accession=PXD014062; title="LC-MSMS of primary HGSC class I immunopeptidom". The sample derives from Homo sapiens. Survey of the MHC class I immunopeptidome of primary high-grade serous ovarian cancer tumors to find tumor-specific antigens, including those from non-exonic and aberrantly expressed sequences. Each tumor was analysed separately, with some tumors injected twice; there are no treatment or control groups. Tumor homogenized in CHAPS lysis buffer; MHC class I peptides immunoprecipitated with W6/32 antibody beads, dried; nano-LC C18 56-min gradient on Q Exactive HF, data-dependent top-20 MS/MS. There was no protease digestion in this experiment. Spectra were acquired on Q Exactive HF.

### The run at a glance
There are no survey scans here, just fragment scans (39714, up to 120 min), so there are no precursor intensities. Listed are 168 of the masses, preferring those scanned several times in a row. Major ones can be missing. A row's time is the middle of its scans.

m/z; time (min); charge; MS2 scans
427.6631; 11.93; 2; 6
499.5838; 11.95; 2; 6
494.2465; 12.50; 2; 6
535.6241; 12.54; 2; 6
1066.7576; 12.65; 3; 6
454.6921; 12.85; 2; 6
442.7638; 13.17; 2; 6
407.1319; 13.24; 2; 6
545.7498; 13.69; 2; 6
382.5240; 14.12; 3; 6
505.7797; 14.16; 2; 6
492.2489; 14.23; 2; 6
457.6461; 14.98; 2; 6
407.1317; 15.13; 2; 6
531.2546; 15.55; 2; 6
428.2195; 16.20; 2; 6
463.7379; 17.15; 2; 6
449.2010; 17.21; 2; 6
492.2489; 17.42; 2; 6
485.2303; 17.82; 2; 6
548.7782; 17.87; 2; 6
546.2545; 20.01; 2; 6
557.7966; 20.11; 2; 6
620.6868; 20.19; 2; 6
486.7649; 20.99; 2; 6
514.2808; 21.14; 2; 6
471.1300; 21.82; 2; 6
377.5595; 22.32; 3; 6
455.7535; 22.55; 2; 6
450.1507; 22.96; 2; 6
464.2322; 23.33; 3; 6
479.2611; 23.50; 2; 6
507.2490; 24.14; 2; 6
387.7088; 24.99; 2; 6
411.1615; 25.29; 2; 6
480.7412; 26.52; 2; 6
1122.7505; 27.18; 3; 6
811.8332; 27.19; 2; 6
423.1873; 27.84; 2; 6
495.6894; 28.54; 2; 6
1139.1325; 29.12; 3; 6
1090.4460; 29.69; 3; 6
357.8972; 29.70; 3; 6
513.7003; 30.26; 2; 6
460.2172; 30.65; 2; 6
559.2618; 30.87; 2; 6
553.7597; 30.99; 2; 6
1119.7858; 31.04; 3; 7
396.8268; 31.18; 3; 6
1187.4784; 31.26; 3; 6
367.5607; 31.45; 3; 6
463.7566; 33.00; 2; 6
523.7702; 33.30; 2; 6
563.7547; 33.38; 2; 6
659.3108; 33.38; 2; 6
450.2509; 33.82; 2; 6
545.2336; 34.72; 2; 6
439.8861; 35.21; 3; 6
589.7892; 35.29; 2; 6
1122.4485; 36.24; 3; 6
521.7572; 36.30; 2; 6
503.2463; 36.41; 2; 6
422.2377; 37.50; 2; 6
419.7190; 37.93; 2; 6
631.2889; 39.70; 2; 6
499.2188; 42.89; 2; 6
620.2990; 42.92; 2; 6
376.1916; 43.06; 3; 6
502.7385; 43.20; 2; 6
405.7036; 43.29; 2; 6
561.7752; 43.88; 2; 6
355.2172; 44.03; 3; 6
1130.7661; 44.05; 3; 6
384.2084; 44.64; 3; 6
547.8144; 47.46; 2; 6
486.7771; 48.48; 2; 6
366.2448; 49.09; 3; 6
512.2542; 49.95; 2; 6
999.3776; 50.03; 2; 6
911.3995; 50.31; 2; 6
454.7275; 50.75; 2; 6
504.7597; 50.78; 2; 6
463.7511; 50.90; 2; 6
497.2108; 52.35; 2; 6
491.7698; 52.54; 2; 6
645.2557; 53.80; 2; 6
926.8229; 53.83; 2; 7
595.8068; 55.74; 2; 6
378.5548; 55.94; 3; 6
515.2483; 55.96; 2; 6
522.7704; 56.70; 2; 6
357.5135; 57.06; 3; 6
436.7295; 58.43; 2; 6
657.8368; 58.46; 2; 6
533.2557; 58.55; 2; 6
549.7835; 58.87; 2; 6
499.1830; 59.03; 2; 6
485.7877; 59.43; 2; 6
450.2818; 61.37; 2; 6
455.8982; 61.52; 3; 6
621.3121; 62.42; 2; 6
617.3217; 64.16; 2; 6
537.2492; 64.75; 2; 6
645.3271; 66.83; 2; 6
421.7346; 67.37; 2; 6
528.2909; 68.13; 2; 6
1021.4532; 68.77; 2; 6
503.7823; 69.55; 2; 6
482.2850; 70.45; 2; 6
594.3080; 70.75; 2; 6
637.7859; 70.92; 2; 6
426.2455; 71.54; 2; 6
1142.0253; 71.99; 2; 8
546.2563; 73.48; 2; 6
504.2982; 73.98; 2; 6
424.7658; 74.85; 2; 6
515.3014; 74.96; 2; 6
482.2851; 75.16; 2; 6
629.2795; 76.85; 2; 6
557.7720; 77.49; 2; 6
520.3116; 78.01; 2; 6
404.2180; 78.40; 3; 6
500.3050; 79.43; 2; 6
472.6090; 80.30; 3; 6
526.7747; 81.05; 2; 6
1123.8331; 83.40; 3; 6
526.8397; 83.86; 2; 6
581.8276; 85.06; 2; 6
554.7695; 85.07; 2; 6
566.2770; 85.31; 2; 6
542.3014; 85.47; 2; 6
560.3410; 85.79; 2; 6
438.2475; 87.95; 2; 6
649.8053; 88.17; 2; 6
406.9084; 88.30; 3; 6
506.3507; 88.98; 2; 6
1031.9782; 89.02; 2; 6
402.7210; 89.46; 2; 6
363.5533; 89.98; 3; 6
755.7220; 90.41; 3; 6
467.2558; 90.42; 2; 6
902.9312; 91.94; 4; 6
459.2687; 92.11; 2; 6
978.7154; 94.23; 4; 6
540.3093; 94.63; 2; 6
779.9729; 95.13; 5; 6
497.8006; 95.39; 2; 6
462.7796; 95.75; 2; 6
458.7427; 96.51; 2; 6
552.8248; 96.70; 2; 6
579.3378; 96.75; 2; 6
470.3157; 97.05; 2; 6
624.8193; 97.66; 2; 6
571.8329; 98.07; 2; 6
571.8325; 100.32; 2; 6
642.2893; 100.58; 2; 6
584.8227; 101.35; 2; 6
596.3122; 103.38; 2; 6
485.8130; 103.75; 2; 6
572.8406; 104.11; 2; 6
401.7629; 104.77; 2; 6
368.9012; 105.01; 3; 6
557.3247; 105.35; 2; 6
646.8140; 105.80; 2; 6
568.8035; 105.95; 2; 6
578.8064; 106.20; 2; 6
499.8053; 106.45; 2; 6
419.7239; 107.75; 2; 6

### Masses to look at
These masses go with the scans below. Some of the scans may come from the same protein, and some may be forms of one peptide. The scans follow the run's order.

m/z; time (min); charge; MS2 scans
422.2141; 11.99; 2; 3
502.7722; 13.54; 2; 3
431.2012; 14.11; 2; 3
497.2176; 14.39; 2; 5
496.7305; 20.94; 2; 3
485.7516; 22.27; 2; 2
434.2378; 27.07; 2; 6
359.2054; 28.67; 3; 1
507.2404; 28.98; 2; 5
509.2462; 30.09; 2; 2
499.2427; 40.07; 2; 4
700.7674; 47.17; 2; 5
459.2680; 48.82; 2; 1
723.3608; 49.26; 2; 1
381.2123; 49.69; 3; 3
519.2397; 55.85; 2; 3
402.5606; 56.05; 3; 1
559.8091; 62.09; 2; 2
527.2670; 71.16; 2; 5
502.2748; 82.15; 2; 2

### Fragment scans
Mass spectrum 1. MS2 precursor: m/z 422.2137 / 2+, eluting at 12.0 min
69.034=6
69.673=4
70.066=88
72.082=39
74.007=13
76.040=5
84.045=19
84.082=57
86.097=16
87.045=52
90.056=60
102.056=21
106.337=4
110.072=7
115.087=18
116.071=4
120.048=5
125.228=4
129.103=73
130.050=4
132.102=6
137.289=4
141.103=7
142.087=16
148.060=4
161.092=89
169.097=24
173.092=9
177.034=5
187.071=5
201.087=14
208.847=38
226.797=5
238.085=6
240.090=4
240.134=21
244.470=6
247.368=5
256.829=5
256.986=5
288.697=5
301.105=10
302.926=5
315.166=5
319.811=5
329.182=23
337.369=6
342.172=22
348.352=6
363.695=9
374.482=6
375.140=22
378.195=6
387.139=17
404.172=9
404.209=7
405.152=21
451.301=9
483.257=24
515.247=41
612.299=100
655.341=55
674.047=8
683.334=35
Proposed peptide: EAKPQEAA
Posterior probability: 0.50
Other candidates: AEKGEPAAA, probability 0.05
Peak identities, taking the likeliest candidate:
ion	m/z
y_1+	90.06
y_2+	161.09
y_5+	515.25
b_2+	201.09
b_3+	329.18
b_6+	683.33
b_6++	342.17
a_1+	102.06
a_2+	173.09
a_6+	655.34
internal KPQE	483.26
imm. P	70.07
imm. E-H2O	84.05
imm. K-NH3	84.08

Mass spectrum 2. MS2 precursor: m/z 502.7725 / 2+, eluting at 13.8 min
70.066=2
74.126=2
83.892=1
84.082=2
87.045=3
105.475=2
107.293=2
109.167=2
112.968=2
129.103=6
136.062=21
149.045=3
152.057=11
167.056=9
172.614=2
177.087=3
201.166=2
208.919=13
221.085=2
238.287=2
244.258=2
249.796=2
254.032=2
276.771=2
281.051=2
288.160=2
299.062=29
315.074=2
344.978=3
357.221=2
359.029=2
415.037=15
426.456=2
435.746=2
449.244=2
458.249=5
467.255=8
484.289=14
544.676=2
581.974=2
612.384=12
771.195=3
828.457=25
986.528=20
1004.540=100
Proposed peptide: REVVKTDSA
Posterior probability: 0.98
Protein: Zinc finger protein ZPR1 (ZPR1, O75312)
Peak identities:
ion	m/z
y_2+	177.09
b_4+	484.29
b_5+	612.38
b_6++	357.22
b_7+	828.46
b_8++	458.25
b_8-H2O++	449.24
precursor+	1004.54
imm. K-NH3	84.08

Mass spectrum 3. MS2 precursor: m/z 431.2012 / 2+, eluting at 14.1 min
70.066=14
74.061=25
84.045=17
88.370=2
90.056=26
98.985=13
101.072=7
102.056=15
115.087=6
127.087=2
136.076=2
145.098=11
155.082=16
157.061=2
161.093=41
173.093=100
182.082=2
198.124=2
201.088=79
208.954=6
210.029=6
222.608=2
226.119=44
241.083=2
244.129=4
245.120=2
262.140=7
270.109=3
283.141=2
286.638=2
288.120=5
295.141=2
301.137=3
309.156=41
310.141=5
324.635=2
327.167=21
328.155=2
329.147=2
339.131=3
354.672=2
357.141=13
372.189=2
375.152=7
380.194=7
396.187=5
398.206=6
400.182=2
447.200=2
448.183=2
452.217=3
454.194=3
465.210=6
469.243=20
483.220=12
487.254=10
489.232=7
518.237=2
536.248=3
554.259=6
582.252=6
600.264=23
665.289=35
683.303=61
Proposed peptide: AESSPQTAA
Posterior probability: 0.99
Protein: Tensin-3 (TNS3, Q68CZ2)
Peak identities:
ion	m/z
y_1+	90.06
y_2+	161.09
y_3+	262.14
y_5+	487.25
b_2+	201.09
b_3+	288.12
b_4+	375.15
b_6+	600.26
y_3-H2O+	244.13
y_4-H2O+	372.19
y_5-H2O+	469.24
b_3-H2O+	270.11
b_4-H2O+	357.14
b_5-H2O+	454.19
b_6-H2O+	582.25
b_7-H2O+	683.30
a_2+	173.09
internal PQ-CO	198.12
internal PQ	226.12
internal PQT-H2O	309.16
internal PQT	327.17
internal PQTA	398.21
internal SSPQ	400.18
imm. P	70.07
imm. T	74.06
imm. E-H2O	84.05
imm. Q	101.07
imm. E	102.06

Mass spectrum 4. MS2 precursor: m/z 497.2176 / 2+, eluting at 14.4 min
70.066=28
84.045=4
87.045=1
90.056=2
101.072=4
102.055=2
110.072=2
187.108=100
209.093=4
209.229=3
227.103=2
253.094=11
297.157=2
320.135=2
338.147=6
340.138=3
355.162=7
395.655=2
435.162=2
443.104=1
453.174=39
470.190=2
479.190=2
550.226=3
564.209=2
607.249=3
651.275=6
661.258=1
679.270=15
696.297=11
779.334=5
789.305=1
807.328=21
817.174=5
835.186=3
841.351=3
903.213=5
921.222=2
Proposed peptide: AEHDPEQPA
Posterior probability: 0.99
Protein: Tensin-3 (TNS3, Q68CZ2)
Peak identities:
ion	m/z
y_1+	90.06
y_2+	187.11
b_3+	338.15
b_4+	453.17
b_5+	550.23
b_6+	679.27
b_6++	340.14
b_7+	807.33
y_3-H2O+	297.16
b_3-H2O+	320.14
b_4-H2O+	435.16
b_6-H2O+	661.26
b_7-NH3++	395.66
a_6+	651.28
a_7+	779.33
internal PE-H2O	209.09
internal PE	227.10
internal HD	253.09
internal PEQ	355.16
internal DPEQ	470.19
internal EHDP	479.19
imm. P	70.07
imm. E-H2O	84.05
imm. Q	101.07
imm. E	102.06
imm. H	110.07

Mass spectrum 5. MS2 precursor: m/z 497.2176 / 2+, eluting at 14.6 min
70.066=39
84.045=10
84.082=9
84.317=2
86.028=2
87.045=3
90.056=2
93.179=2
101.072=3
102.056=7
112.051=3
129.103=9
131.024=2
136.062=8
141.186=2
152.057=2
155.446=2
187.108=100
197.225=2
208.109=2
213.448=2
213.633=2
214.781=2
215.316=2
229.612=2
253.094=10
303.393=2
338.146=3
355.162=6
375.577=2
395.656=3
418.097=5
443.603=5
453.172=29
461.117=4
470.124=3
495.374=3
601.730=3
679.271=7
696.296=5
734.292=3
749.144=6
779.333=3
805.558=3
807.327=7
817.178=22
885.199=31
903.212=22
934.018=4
The same precursor as scan 4 and at about the same time. Recurring here: that scan's b_3+, b_4+, b_6+, b_7+, y_1+ and y_2+.
Proposed peptide: AEHDPEQPA
Posterior probability: 0.99
Protein: Tensin-3 (TNS3, Q68CZ2)
Peak identities:
ion	m/z
y_1+	90.06
y_2+	187.11
b_3+	338.15
b_4+	453.17
b_6+	679.27
b_7+	807.33
b_7-NH3++	395.66
a_7+	779.33
internal HD	253.09
internal PEQ	355.16
imm. P	70.07
imm. E-H2O	84.05
imm. Q	101.07
imm. E	102.06

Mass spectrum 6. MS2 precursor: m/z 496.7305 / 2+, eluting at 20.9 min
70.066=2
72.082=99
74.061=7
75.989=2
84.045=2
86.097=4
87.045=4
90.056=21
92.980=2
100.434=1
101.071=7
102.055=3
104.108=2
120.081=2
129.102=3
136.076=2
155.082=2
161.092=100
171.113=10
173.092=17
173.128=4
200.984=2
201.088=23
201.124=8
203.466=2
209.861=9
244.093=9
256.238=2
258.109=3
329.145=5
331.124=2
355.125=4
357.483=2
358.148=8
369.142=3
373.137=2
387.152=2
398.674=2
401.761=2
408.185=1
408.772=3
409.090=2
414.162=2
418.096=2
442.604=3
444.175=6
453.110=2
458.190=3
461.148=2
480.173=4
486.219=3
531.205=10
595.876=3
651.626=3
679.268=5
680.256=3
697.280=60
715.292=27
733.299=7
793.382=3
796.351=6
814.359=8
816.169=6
Proposed peptide: AEQDSTTVAA
Posterior probability: 0.99
Protein: N(6)-adenosine-methyltransferase catalytic subunit METTL3 (METTL3, Q86U44)
Peak identities:
ion	m/z
y_1+	90.06
y_2+	161.09
b_2+	201.09
b_3+	329.15
b_4+	444.18
b_5+	531.21
b_7+	733.30
b_7-H2O+	715.29
b_8-H2O+	814.36
a_2+	173.09
internal VA	171.11
internal TV-CO	173.13
internal TV	201.12
internal QD	244.09
internal EQ	258.11
internal QDS	331.12
internal EQD-H2O	355.13
internal EQD	373.14
imm. V	72.08
imm. T	74.06
imm. E-H2O	84.05
imm. Q	101.07
imm. E	102.06

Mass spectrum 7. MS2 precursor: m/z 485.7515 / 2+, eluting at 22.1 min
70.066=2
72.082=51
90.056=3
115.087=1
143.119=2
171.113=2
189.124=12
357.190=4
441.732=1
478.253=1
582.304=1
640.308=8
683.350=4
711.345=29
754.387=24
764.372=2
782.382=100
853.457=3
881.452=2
Proposed peptide: AERPGEAAVA
Posterior probability: 0.99
Protein: Myristoylated alanine-rich C-kinase substrate (MARCKS, P29966)
Peak identities:
ion	m/z
y_1+	90.06
y_2+	189.12
b_3+	357.19
b_6+	640.31
b_7+	711.35
b_8+	782.38
b_9+	881.45
y_2-H2O+	171.11
b_8-H2O+	764.37
a_7+	683.35
a_8+	754.39
a_9+	853.46
imm. P	70.07
imm. V	72.08

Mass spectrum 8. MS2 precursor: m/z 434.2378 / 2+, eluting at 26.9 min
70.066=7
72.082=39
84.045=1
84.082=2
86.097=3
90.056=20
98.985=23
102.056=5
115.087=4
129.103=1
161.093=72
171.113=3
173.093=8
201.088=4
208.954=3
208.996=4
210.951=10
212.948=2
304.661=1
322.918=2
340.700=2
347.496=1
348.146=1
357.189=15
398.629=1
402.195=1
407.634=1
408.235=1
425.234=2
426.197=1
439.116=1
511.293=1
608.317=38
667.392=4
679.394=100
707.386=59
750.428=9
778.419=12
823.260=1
Proposed peptide: TANAHLVAA
Posterior probability: 0.90
Protein: Neuron navigator 2 (NAV2, Q8IVL1)
Peak identities:
ion	m/z
y_1+	90.06
y_2+	161.09
b_2+	173.09
b_6+	608.32
b_6++	304.66
b_7+	707.39
b_8+	778.42
a_7+	679.39
a_8+	750.43
precursor-H2O++	425.23
internal VA	171.11
imm. V	72.08
imm. L/I	86.10

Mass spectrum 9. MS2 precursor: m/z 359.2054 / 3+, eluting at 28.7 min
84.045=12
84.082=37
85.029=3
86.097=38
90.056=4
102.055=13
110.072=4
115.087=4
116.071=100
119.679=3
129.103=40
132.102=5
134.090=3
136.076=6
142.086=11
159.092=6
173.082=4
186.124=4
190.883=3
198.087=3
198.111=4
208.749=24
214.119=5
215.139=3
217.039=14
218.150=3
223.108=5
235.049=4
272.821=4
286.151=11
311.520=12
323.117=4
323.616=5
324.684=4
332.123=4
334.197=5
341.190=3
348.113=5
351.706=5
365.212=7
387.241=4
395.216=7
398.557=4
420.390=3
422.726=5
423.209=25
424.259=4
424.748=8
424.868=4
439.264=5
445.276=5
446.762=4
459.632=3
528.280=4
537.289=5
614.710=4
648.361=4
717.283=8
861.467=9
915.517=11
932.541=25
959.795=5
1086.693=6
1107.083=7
Proposed peptide: REHPKVNVP
Posterior probability: 0.98
Protein: Nucleobindin-1 (NUCB1, Q02818)
Peak identities:
ion	m/z
y_1+	116.07
y_2+	215.14
b_2+	286.15
b_3+	423.21
b_5+	648.36
b_5++	324.68
b_7+	861.47
b_6-H2O++	365.21
b_7-NH3++	422.73
a_3+	395.22
internal PKVN	439.26
imm. E-H2O	84.05
imm. K-NH3	84.08
imm. E	102.06
imm. H	110.07

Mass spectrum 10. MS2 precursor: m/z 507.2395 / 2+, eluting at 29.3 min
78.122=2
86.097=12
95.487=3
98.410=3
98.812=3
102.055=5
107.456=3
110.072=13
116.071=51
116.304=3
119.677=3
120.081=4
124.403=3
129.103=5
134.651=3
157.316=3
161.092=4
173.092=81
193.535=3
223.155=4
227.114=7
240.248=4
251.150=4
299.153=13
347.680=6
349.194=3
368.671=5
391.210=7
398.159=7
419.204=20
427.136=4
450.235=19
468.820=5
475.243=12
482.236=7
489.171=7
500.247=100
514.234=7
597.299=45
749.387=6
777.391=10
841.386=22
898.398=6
Proposed peptide: REVDPPM[Oxidation]GP
Posterior probability: 0.99
Protein: B-cell CLL/lymphoma 9-like protein (BCL9L, Q86UU0)
Peak identities:
ion	m/z
y_1+	116.07
y_2+	173.09
y_5+	514.23
b_4+	500.25
b_5+	597.30
b_5++	299.15
b_6++	347.68
b_7+	841.39
y_5-CH4SO+	450.24
b_4-H2O+	482.24
b_7-CH4SO+	777.39
precursor-CH4SO++	475.24
imm. E	102.06

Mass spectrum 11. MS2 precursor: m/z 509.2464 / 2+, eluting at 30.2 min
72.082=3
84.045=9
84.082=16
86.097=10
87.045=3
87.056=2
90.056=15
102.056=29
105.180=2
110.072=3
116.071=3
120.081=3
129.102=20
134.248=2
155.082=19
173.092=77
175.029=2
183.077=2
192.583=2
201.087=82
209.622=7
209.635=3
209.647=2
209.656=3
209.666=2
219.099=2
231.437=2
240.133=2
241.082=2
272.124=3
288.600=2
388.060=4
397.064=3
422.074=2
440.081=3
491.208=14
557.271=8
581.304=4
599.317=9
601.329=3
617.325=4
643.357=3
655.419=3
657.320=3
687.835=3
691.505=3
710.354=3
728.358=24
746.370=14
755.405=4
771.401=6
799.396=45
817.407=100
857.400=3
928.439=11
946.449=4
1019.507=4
Proposed peptide: AEAERLEEA
Posterior probability: 0.99
Protein: ADP-ribosylation factor-like protein 4D (ARL4D, P49703)
Peak identities:
ion	m/z
y_1+	90.06
y_2+	219.10
y_5+	617.33
y_6+	746.37
y_7+	817.41
y_8+	946.45
b_2+	201.09
b_3+	272.12
b_5+	557.27
b_7+	799.40
b_8+	928.44
y_5-H2O+	599.32
y_6-H2O+	728.36
b_2-H2O+	183.08
a_2+	173.09
a_7+	771.40
imm. E-H2O	84.05
imm. L/I	86.10
imm. E	102.06

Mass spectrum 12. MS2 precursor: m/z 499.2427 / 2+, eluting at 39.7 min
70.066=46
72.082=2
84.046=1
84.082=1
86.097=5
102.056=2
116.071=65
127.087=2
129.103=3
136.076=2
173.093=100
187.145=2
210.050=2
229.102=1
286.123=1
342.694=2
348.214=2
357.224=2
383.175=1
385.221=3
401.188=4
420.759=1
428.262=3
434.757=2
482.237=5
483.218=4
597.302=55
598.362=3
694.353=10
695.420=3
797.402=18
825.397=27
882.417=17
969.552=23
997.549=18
Compared with scan 10, the neutral mass is about 15.99 Da lighter. Recurring here: that scan's b_5+, y_1+ and y_2+. Moved by the same mass: scan 10's b_7+ to 825.40.
Proposed peptide: REVDPPMGP
Posterior probability: 0.99
Protein: B-cell CLL/lymphoma 9-like protein (BCL9L, Q86UU0)
Peak identities:
ion	m/z
y_1+	116.07
y_2+	173.09
y_4+	401.19
b_3+	385.22
b_5+	597.30
b_6+	694.35
b_7+	825.40
b_8+	882.42
y_3-H2O+	286.12
y_4-H2O+	383.18
b_4-H2O+	482.24
b_4-NH3+	483.22
a_3+	357.22
a_7+	797.40
internal PM	229.10
imm. P	70.07
imm. V	72.08
imm. E-H2O	84.05
imm. E	102.06

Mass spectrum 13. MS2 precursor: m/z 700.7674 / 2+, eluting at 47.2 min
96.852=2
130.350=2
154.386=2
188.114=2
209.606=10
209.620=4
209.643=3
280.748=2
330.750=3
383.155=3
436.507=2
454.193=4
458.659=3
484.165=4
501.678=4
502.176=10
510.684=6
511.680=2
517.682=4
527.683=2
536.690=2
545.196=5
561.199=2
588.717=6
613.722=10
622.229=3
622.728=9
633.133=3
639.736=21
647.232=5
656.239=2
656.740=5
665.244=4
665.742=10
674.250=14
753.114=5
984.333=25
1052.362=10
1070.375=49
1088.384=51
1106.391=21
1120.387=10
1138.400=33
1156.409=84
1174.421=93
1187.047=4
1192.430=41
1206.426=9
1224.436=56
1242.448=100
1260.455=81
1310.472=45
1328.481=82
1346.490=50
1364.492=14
Proposed peptide: unassigned

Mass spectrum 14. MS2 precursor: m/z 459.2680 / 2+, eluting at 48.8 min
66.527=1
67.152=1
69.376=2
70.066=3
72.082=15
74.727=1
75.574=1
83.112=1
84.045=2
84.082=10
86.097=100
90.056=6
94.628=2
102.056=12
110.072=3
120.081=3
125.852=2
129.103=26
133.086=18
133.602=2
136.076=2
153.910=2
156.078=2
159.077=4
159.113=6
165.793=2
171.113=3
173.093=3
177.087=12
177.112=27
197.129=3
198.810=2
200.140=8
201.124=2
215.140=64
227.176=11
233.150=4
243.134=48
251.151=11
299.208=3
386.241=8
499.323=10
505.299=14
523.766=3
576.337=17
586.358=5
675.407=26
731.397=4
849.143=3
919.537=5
Proposed peptide: LEVAKSLSA
Posterior probability: 0.99
Protein: Retrotransposon-derived protein PEG10 (PEG10, Q86TG7)
Peak identities:
ion	m/z
y_1+	90.06
y_2+	177.09
y_5+	505.30
y_6+	576.34
y_7+	675.41
b_2+	243.13
y_2-H2O+	159.08
a_2+	215.14
internal VA	171.11
internal AK	200.14
internal SL	201.12
internal VAK	299.21
internal VAKS	386.24
imm. V	72.08
imm. E-H2O	84.05
imm. K-NH3	84.08
imm. L/I	86.10
imm. E	102.06

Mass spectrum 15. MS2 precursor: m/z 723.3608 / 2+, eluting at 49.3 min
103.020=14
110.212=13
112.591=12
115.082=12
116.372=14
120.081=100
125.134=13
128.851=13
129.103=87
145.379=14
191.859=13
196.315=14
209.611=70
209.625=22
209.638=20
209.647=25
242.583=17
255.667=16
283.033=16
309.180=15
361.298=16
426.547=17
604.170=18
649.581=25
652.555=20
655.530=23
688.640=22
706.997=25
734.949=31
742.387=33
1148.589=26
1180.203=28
Proposed peptide: unassigned

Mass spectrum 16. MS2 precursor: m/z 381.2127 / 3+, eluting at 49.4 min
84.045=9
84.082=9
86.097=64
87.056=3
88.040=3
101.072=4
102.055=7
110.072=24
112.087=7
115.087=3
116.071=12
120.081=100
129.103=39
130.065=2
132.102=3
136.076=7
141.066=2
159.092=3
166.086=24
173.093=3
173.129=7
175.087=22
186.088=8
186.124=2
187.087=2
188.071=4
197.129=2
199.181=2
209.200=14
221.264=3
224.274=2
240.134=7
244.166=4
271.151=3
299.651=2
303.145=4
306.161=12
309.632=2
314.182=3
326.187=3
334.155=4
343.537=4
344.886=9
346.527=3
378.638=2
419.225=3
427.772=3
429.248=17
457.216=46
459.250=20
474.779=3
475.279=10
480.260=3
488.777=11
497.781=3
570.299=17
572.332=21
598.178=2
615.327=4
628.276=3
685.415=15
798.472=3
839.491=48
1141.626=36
Proposed peptide: NRADLIRHF
Posterior probability: 0.99
Protein: Zinc finger protein 805 (ZNF805, Q5CZA5)
Peak identities:
ion	m/z
y_1+	166.09
y_2+	303.15
y_3+	459.25
y_4+	572.33
y_5+	685.42
b_2+	271.15
b_4+	457.22
b_5+	570.30
b_7+	839.49
b_8++	488.78
b_8-NH3++	480.26
a_1+	87.06
precursor+	1141.63
imm. L/I	86.10
imm. D	88.04
imm. H	110.07
imm. R-NH3	112.09
imm. F	120.08

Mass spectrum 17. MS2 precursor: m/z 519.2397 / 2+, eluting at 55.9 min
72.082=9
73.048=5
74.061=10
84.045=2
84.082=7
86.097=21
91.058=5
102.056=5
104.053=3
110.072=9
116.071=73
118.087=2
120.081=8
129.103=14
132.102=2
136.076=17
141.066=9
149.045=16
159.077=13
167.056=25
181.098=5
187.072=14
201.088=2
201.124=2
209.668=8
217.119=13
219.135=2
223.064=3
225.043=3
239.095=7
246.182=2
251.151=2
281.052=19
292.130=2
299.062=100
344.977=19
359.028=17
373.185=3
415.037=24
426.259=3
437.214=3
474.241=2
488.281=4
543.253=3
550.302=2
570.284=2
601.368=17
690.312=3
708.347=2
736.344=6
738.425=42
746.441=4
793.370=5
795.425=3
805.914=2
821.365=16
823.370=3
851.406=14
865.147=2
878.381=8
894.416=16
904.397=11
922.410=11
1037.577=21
Proposed peptide: GEAERFMTP
Posterior probability: 0.99
Protein: B-cell CLL/lymphoma 9-like protein (BCL9L, Q86UU0)
Peak identities:
ion	m/z
y_1+	116.07
y_2+	217.12
y_7+	851.41
b_2+	187.07
b_5+	543.25
b_7+	821.37
b_8+	922.41
b_8-H2O+	904.40
a_2+	159.08
a_7+	793.37
a_8+	894.42
imm. T	74.06
imm. E-H2O	84.05
imm. E	102.06
imm. M	104.05
imm. F	120.08

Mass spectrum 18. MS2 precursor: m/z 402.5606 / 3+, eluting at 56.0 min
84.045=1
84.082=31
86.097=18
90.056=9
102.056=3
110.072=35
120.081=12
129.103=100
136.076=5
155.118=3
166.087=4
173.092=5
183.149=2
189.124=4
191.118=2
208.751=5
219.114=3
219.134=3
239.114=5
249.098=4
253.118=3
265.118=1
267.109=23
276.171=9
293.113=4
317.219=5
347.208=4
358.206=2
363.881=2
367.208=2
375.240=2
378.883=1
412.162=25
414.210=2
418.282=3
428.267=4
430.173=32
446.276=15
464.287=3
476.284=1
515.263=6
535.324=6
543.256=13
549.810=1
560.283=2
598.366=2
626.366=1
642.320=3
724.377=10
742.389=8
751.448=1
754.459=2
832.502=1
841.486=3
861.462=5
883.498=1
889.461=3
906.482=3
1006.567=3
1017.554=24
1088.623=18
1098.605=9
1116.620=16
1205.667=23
Proposed peptide: HEYLKAFKVA
Posterior probability: 0.99
Protein: Lactadherin (MFGE8, Q08431)
Peak identities:
ion	m/z
y_1+	90.06
y_2+	189.12
y_3+	317.22
y_4+	464.29
y_5+	535.32
b_2+	267.11
b_3+	430.17
b_4+	543.26
b_6+	742.39
b_7+	889.46
b_8+	1017.55
b_9+	1116.62
y_4-H2O+	446.28
b_2-H2O+	249.10
b_3-H2O+	412.16
b_6-H2O+	724.38
b_9-H2O+	1098.61
b_9-H2O++	549.81
a_2+	239.11
a_4+	515.26
a_7+	861.46
a_9+	1088.62
precursor+	1205.67
internal AF-CO	191.12
internal AF	219.11
internal EY-CO	265.12
internal FK	276.17
internal EY	293.11
internal KAF	347.21
internal FKV	375.24
internal YLKA	476.28
imm. E-H2O	84.05
imm. K-NH3	84.08
imm. L/I	86.10
imm. E	102.06
imm. H	110.07
imm. F	120.08
imm. Y	136.08

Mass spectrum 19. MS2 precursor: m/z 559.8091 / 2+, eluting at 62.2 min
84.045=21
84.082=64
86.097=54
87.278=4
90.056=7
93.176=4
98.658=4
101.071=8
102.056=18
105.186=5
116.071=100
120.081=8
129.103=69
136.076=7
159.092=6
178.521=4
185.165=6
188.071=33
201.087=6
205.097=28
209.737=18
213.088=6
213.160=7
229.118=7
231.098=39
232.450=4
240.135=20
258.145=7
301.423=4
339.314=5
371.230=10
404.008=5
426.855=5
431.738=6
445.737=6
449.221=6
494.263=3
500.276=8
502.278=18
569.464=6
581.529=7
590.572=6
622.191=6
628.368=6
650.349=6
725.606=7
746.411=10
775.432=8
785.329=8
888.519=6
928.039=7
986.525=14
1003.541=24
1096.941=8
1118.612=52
Proposed peptide: KEIEKFLDP
Posterior probability: 0.99
Protein: GPN-loop GTPase 3 (GPN3, Q9UHW5)
Peak identities:
ion	m/z
y_1+	116.07
y_2+	231.10
b_2+	258.15
b_3+	371.23
b_4+	500.28
b_5+	628.37
b_6+	775.43
b_7+	888.52
b_8+	1003.54
b_8++	502.28
y_2-H2O+	213.09
b_2-H2O+	240.14
b_8-NH3+	986.53
precursor+	1118.61
imm. E-H2O	84.05
imm. K-NH3	84.08
imm. L/I	86.10
imm. E	102.06
imm. F	120.08

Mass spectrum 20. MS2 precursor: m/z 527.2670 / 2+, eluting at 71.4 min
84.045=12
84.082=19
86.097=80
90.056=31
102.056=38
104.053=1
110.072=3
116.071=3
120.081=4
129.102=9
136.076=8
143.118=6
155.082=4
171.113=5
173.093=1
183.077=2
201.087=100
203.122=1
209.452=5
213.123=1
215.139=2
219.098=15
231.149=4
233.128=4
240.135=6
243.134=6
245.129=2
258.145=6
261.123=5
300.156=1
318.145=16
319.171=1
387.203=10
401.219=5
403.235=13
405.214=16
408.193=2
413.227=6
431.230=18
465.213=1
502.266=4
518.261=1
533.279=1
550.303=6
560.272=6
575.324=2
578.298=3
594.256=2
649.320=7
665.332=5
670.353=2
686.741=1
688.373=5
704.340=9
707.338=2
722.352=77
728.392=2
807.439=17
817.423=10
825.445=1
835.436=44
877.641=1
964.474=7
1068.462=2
Proposed peptide: KEFPYGIEA
Posterior probability: 0.99
Protein: Retroelement silencing factor 1 (RESF1, Q9HCM1)
Peak identities:
ion	m/z
y_1+	90.06
y_2+	219.10
y_6+	649.32
b_2+	258.15
b_3+	405.21
b_4+	502.27
b_5+	665.33
b_6+	722.35
b_7+	835.44
b_8+	964.47
y_2-H2O+	201.09
b_2-H2O+	240.14
b_3-H2O+	387.20
b_6-H2O+	704.34
b_7-H2O+	817.42
a_7+	807.44
precursor-H2O++	518.26
internal GI-CO	143.12
internal GI	171.11
internal IE-CO	215.14
internal PY-CO	233.13
internal IE	243.13
internal FP	245.13
internal PY	261.12
internal GIE	300.16
internal PYG	318.15
internal FPY	408.19
internal PYGI	431.23
internal FPYG	465.21
internal PYGIE	560.27
imm. E-H2O	84.05
imm. K-NH3	84.08
imm. L/I	86.10
imm. E	102.06
imm. F	120.08
imm. Y	136.08

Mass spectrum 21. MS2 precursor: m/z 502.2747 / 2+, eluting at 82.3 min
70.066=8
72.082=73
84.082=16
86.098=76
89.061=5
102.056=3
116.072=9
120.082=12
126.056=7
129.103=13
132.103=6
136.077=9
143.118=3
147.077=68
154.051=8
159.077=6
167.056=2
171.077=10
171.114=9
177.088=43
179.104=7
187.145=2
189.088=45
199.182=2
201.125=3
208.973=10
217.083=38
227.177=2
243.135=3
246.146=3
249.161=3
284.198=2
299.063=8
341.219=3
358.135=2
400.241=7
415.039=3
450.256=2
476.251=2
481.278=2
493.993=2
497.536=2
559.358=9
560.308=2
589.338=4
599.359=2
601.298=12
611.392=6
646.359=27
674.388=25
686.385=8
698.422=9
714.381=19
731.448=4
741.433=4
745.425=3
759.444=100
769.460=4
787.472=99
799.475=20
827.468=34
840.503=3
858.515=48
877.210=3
Proposed peptide: SELDRLLSA
Posterior probability: 0.99
Protein: Pleckstrin homology domain-containing family M member 2 (PLEKHM2, Q8IWE5)
Peak identities:
ion	m/z
y_2+	177.09
y_5+	559.36
y_6+	674.39
y_7+	787.47
b_2+	217.08
b_5+	601.30
b_6+	714.38
b_7+	827.47
y_2-H2O+	159.08
y_7-H2O+	769.46
a_2+	189.09
a_6+	686.39
a_7+	799.48
internal LL-CO	199.18
internal LS	201.13
internal LL	227.18
internal EL	243.14
imm. L/I	86.10
imm. E	102.06

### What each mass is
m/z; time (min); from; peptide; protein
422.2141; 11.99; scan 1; EAKPQEAA (uncertain); -
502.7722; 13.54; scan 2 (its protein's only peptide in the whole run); REVVKTDSA; ZPR1 (rests on one peptide)
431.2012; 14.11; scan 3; AESSPQTAA; TNS3
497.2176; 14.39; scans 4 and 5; AEHDPEQPA; TNS3
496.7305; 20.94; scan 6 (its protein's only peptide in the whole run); AEQDSTTVAA; METTL3 (rests on one peptide)
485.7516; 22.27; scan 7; AERPGEAAVA; MARCKS
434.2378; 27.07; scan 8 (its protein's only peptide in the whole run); TANAHLVAA; NAV2 (rests on one peptide)
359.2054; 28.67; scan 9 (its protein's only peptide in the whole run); REHPKVNVP; NUCB1 (rests on one peptide)
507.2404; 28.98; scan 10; REVDPPM[Oxidation]GP; BCL9L
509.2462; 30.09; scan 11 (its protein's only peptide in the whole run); AEAERLEEA; ARL4D (rests on one peptide)
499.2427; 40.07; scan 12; REVDPPMGP; BCL9L
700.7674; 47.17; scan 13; unlabelled; -
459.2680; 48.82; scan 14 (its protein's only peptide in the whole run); LEVAKSLSA; PEG10 (rests on one peptide)
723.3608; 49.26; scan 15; unlabelled; -
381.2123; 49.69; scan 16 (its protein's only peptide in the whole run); NRADLIRHF; ZNF805 (rests on one peptide)
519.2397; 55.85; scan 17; GEAERFMTP; BCL9L
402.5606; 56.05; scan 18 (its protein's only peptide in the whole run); HEYLKAFKVA; MFGE8 (rests on one peptide)
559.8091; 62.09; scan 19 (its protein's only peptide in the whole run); KEIEKFLDP; GPN3 (rests on one peptide)
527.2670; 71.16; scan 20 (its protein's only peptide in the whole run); KEFPYGIEA; RESF1 (rests on one peptide)
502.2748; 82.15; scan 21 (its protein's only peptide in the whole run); SELDRLLSA; PLEKHM2 (rests on one peptide)

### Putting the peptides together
- Scans 3, 4 and 5: 2 peptides of Tensin-3 (TNS3, Q68CZ2). These scans cover residues 1290-1298 and 1419-1427 of its 1445 residues.
- Scans 10, 12 and 17: 2 peptides of B-cell CLL/lymphoma 9-like protein (BCL9L, Q86UU0). These scans cover residues 664-672 and 759-767 of its 1499 residues.